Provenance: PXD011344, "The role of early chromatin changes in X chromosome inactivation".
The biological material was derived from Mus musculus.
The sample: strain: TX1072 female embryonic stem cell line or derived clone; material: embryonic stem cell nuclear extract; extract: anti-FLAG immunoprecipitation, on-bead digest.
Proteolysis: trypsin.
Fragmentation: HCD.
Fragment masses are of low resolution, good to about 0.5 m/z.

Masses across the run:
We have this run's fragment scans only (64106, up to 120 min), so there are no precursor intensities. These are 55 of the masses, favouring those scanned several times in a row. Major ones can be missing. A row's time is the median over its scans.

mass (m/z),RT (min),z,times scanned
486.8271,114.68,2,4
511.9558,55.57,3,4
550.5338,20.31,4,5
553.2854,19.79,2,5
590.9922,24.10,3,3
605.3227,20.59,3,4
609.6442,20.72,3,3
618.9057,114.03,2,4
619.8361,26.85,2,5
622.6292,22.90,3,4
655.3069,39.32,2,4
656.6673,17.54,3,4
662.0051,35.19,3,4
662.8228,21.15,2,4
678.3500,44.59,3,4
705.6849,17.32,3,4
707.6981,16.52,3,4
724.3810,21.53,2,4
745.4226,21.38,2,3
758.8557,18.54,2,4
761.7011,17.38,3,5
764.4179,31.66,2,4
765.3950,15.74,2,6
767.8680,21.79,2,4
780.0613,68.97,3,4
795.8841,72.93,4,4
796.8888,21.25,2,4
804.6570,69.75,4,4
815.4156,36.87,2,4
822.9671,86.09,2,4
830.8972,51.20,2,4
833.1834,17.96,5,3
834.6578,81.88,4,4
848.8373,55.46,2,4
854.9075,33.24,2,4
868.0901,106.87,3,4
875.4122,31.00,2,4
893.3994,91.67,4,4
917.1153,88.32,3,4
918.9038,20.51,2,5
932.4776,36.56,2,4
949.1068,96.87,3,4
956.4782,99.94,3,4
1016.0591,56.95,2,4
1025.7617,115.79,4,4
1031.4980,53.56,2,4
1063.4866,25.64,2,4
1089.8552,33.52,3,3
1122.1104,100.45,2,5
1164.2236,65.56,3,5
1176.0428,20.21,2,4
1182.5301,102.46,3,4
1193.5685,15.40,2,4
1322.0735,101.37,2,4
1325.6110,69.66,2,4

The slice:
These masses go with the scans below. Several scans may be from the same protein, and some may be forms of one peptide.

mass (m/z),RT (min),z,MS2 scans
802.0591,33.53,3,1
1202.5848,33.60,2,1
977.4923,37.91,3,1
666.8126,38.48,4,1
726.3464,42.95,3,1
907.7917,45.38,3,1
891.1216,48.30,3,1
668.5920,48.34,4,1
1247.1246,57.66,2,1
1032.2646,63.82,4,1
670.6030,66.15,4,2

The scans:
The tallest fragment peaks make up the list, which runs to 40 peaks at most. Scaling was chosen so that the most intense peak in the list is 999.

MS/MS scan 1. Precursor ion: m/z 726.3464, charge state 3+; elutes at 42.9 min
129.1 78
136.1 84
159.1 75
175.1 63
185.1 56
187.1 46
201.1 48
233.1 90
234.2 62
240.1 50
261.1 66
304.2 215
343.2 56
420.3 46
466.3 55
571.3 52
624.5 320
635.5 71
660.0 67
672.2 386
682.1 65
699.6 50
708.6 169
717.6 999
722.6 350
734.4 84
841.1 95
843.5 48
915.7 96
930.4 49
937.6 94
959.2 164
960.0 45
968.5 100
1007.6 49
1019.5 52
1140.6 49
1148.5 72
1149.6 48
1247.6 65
Leading candidate: YPSGSEIPVVEDEEKVDER - 0.99
From: Supervillin (Svil, Q8K4L3)
Peak annotations: 175.1 -> y1; 304.2 -> y2; 1019.5 -> y8; 1148.5 -> y9; 1247.6 -> y10; 624.5 -> y10++; 722.6 -> y12++; 843.5 -> y14++; 915.7 -> y16++; 959.2 -> y17++; 1007.6 -> y18++; 672.2 -> y18+++; 261.1 -> b2; 734.4 -> b7; 930.4 -> b9; 937.6 -> b17++; 1140.6 -> b11-H2O; 233.1 -> a2; 136.1 -> immonium Y; 1149.6 -> y9 isotope

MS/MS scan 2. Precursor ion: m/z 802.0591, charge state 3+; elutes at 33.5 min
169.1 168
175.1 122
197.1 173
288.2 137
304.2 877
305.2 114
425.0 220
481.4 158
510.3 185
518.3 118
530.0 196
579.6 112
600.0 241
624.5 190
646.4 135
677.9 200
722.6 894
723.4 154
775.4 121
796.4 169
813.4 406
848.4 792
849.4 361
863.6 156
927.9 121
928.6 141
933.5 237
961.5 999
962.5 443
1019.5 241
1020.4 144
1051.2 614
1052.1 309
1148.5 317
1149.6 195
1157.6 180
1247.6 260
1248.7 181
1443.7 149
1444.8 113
Relative to scan 1, this peptide measures about 227.14 Da heavier. Shared peaks include scan 1's y1, y2, y8, y9, y10, y10++ and y12++. Shifted by that mass, divided by the ion's charge: scan 1's b7 to 961.5 (b9 here), b9 to 1157.6 (b11 here), b17++ to 1051.2 (b19++ here).
Leading candidate: ARYPSGSEIPVVEDEEKVDER - 0.99
From: a variant or close relative of Supervillin (Svil, Q8K4L3)
Peak annotations: 175.1 -> y1; 304.2 -> y2; 518.3 -> y4; 646.4 -> y5; 775.4 -> y6; 1019.5 -> y8; 510.3 -> y8++; 1148.5 -> y9; 1247.6 -> y10; 624.5 -> y10++; 1443.7 -> y12; 722.6 -> y12++; 288.2 -> b5++; 848.4 -> b8; 425.0 -> b8++; 961.5 -> b9; 481.4 -> b9++; 530.0 -> b10++; 1157.6 -> b11; 579.6 -> b11++; 1051.2 -> b19++; 933.5 -> a9; 796.4 -> p-H2O+++; 849.4 -> b8 isotope; 962.5 -> b9 isotope; 1020.4 -> y8 isotope; 1149.6 -> y9 isotope; 1248.7 -> y10 isotope; 1444.8 -> y12 isotope

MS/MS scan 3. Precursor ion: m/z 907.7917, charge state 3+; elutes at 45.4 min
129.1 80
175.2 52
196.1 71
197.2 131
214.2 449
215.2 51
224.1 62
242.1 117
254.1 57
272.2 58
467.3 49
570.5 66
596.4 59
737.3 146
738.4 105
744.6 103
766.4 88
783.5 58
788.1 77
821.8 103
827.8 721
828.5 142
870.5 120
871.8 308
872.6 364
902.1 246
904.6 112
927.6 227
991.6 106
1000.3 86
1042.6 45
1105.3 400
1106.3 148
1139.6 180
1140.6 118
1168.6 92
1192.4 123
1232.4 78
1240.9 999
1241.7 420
Leading candidate: QIPSSPLQQPASPNHPGDSPLPTEAR - 0.90
From: Supervillin (Svil, Q8K4L3)
Peak annotations: 175.2 -> y1; 783.5 -> y7; 870.5 -> y8; 1042.6 -> y10; 1139.6 -> y11; 570.5 -> y11++; 744.6 -> y14++; 788.1 -> y15++; 871.8 -> y17++; 1000.3 -> y19++; 1105.3 -> y21++; 737.3 -> y21+++; 1192.4 -> y23++; 1240.9 -> y24++; 827.8 -> y24+++; 242.1 -> b2; 224.1 -> b2-H2O; 214.2 -> a2; 766.4 -> y22+++ or y7-NH3; 821.8 -> y24-H2O+++ or y24-NH3+++; 902.1 -> p-H2O+++; 1140.6 -> y11 isotope

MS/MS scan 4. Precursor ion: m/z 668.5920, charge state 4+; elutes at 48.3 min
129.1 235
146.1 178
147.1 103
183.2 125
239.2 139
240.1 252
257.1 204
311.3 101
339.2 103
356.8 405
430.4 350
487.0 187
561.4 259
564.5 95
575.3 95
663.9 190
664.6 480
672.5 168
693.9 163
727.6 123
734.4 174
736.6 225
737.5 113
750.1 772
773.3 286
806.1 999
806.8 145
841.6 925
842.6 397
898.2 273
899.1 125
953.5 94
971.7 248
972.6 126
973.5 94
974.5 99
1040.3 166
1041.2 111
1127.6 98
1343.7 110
Leading candidate: QQPAPAHFLPIQSESSTFDRVTSK - 0.99
From: Supervillin (Svil, Q8K4L3)
Peak annotations: 953.5 -> y8; 1127.6 -> y10; 564.5 -> y10++; 1343.7 -> y12; 672.5 -> y12++; 736.6 -> y13++; 841.6 -> y15++; 561.4 -> y15+++; 898.2 -> y16++; 971.7 -> y17++; 693.9 -> y18+++; 750.1 -> y20+++; 806.1 -> y22+++; 257.1 -> b2; 727.6 -> y13-H2O++; 239.2 -> b2-H2O; 240.1 -> b2-NH3; 575.3 -> b6-H2O; 430.4 -> b8-H2O++; 129.1 -> y1-H2O or b2++; 1040.3 -> y18++ or y9

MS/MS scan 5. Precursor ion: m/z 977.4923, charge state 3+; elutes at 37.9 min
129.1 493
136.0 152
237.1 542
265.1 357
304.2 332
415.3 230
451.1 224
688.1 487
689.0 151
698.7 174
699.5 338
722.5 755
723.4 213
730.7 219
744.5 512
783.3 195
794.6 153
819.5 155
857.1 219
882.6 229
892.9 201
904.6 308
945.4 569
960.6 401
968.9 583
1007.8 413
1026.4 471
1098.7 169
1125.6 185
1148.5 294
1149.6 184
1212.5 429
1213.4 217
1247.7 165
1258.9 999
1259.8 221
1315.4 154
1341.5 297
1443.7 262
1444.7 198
Compared with scan 1, the neutral mass is about 753.44 Da heavier. Shared peaks include scan 1's y2, y9, y12++ and y18++.
Leading candidate: ASKKPELYPSGSEIPVVEDEEKVDER - 0.90
From: a variant or close relative of Supervillin (Svil, Q8K4L3)
Peak annotations: 304.2 -> y2; 904.6 -> y7; 1148.5 -> y9; 1443.7 -> y12; 722.5 -> y12++; 1007.8 -> y18++; 1258.9 -> y22++; 415.3 -> b4; 688.1 -> b13++; 744.5 -> b14++; 1247.7 -> y10 or b23-H2O++; 136.0 -> immonium Y; 1149.6 -> y9 isotope; 1444.7 -> y12 isotope

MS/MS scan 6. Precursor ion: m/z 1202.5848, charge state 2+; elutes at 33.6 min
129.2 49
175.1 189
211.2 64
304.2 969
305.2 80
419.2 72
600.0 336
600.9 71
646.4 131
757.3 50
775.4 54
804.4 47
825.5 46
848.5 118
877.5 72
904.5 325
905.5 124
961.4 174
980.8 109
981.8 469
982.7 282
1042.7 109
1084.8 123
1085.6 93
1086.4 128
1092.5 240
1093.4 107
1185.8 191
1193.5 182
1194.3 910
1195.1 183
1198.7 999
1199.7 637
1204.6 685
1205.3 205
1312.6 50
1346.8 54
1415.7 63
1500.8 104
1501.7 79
Same neutral mass as scan 2, in a different charge state and at about the same time. The peaks in common include that scan's b8, b9, y1, y2, y5 and y6.
Leading candidate: ARYPSGSEIPVVEDEEKVDER - 0.90
From: a variant or close relative of Supervillin (Svil, Q8K4L3)
Peak annotations: 175.1 -> y1; 304.2 -> y2; 419.2 -> y3; 646.4 -> y5; 775.4 -> y6; 904.5 -> y7; 1346.8 -> y11; 848.5 -> b8; 961.4 -> b9; 1500.8 -> b14; 757.3 -> y6-H2O; 211.2 -> b2-NH3; 1193.5 -> p-H2O++; 905.5 -> y7 isotope; 1501.7 -> b14 isotope

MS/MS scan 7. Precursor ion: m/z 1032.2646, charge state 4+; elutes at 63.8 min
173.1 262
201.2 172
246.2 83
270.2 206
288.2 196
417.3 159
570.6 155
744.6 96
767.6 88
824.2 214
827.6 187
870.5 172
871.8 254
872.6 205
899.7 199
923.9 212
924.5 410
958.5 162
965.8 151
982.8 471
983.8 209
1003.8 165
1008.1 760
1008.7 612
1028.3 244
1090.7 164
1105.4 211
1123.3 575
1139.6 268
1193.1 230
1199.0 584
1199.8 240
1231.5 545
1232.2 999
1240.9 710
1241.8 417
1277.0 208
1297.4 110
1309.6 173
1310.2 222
Compared with scan 3, this peptide measures about 1404.68 Da heavier. Shared peaks include scan 3's y8, y11, y11++, y14++, y21++, y24++ and y24+++.
Leading candidate: SISFPEVPRS[Phospho]PKQIPSSPLQQPASPNHPGDSPLPTEAR - 0.65; else SISFPEVPRSPKQIPSS[Phospho]PLQQPASPNHPGDSPLPTEAR - 0.10; else SIS[Phospho]FPEVPRSPKQIPSSPLQQPASPNHPGDSPLPTEAR - 0.05
The fragments leave the site open.
From: Supervillin (Svil, Q8K4L3), if the peptide is right
Peak annotations under the best match: 246.2 -> y2; 870.5 -> y8; 1139.6 -> y11; 570.6 -> y11++; 744.6 -> y14++; 1105.4 -> y21++; 1240.9 -> y24++; 827.6 -> y24+++; 1297.4 -> y25++; 982.8 -> y28+++; 1090.7 -> y30+++; 1199.0 -> y33+++; 1231.5 -> y34+++; 1309.6 -> y36+++; 201.2 -> b2; 288.2 -> b3; 767.6 -> b13++; 824.2 -> b14++; 270.2 -> b3-H2O; 417.3 -> b4-H2O; 173.1 -> a2; 1123.3 -> y31+++ or y32-H3PO4+++; 1193.1 -> b21++ or y33-H2O+++; 1277.0 -> b23++ or y36-H3PO4+++; 1008.1 -> p-H3PO4++++

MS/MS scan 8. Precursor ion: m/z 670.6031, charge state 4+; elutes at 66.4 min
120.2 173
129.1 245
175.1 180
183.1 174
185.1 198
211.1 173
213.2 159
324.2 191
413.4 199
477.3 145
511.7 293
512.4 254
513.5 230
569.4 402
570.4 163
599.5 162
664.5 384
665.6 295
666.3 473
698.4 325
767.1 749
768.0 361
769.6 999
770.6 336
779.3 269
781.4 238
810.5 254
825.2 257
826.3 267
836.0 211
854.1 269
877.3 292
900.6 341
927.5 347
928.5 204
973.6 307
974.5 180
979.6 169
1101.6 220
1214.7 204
Leading candidate: RLEGIENDSQPILLQSCTGLVTHR - 0.90
From: Supervillin (Svil, Q8K4L3)
Peak annotations: 175.1 -> y1; 413.4 -> y3; 512.4 -> y4; 973.6 -> y9; 1101.6 -> y10; 1214.7 -> y11; 664.5 -> y12++; 769.6 -> y14++; 877.3 -> y16++; 569.4 -> b5; 698.4 -> b6; 927.5 -> b8; 854.1 -> b15++; 129.1 -> a1; 836.0 -> b23+++ or y23-H2O+++; 666.3 -> p-H2O++++; 570.4 -> b5 isotope; 928.5 -> b8 isotope; 974.5 -> y9 isotope

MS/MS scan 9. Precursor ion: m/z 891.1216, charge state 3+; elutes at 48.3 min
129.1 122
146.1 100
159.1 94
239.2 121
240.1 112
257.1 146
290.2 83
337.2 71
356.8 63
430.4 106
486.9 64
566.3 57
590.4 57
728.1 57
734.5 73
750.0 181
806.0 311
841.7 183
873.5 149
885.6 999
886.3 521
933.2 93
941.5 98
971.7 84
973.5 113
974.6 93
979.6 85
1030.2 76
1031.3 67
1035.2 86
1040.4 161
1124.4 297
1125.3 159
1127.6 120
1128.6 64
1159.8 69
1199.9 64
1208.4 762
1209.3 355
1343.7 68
The same neutral mass as scan 4, at another charge and at about the same time. Shared peaks include scan 4's b2, y10, y12, y15++, y17++, y20+++ and y22+++.
Leading candidate: QQPAPAHFLPIQSESSTFDRVTSK - 0.90
From: Supervillin (Svil, Q8K4L3)
Peak annotations: 590.4 -> y5; 1127.6 -> y10; 1343.7 -> y12; 841.7 -> y15++; 971.7 -> y17++; 1124.4 -> y20++; 750.0 -> y20+++; 1159.8 -> y21++; 1208.4 -> y22++; 806.0 -> y22+++; 257.1 -> b2; 239.2 -> b2-H2O; 337.2 -> b3-NH3; 430.4 -> b8-H2O++; 973.5 -> b9-NH3; 129.1 -> y1-H2O or b2++; 1040.4 -> y9 or y18++; 1128.6 -> y10 isotope

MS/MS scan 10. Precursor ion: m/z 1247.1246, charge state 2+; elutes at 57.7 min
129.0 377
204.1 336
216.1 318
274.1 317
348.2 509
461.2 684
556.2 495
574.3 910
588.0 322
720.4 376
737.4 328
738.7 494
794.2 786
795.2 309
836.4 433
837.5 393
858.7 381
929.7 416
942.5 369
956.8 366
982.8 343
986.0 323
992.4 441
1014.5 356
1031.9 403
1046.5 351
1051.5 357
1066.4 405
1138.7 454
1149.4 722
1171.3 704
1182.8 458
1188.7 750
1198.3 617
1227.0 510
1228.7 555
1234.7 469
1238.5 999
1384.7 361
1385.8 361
Leading candidate: SEMLLYVQSGPVSQDATLTSHTK isolated at M+1 - 0.90
From: Supervillin (Svil, Q8K4L3)
Peak annotations: 858.7 -> y8; 1188.7 -> y11; 1384.7 -> y13; 1138.7 -> y21++; 348.2 -> b3; 461.2 -> b4; 574.3 -> b5; 737.4 -> b6; 836.4 -> b7; 1051.5 -> b9; 1385.8 -> y13 isotope

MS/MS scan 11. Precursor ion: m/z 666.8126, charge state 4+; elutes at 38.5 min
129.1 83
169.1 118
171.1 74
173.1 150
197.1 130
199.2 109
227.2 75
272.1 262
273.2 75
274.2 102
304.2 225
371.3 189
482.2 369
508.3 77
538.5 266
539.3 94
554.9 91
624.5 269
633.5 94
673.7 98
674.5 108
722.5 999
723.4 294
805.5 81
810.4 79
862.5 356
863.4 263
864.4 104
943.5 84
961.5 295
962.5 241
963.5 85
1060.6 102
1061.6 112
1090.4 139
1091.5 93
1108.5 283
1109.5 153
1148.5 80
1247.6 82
Against scan 1, the neutral mass is about 487.20 Da heavier. The peaks in common include that scan's y2, y9, y10, y10++ and y12++.
Leading candidate: ESDRYPSGSEIPVVEDEEKVDER - 0.90
From: Supervillin (Svil, Q8K4L3)
Peak annotations: 304.2 -> y2; 1148.5 -> y9; 1247.6 -> y10; 624.5 -> y10++; 673.7 -> y11++; 722.5 -> y12++; 482.2 -> y12+++; 1108.5 -> b10; 554.9 -> b10++; 199.2 -> b2-H2O; 961.5 -> b9-H2O; 1090.4 -> b10-H2O; 1091.5 -> b10-H2O isotope; 1109.5 -> b10 isotope

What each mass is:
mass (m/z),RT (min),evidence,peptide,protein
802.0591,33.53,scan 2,ARYPSGSEIPVVEDEEKVDER,a variant or close relative of Svil
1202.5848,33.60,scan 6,ARYPSGSEIPVVEDEEKVDER,a variant or close relative of Svil
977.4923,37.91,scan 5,ASKKPELYPSGSEIPVVEDEEKVDER,a variant or close relative of Svil
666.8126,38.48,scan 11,ESDRYPSGSEIPVVEDEEKVDER,Svil
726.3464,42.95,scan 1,YPSGSEIPVVEDEEKVDER,Svil
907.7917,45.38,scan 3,QIPSSPLQQPASPNHPGDSPLPTEAR,Svil
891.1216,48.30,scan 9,QQPAPAHFLPIQSESSTFDRVTSK,Svil
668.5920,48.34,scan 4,QQPAPAHFLPIQSESSTFDRVTSK,Svil
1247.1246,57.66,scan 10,SEMLLYVQSGPVSQDATLTSHTK isolated at M+1,Svil
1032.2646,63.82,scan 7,SISFPEVPRS[Phospho]PKQIPSSPLQQPASPNHPGDSPLPTEAR (uncertain),"Svil, if the peptide is right"
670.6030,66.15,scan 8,RLEGIENDSQPILLQSCTGLVTHR,Svil

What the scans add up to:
- Scans 1, 2, 3, 4, 5, 6, 8, 9, 10 and 11: 8 peptides of Supervillin (Svil, Q8K4L3) or of its close relatives. Scan 7 may belong here too.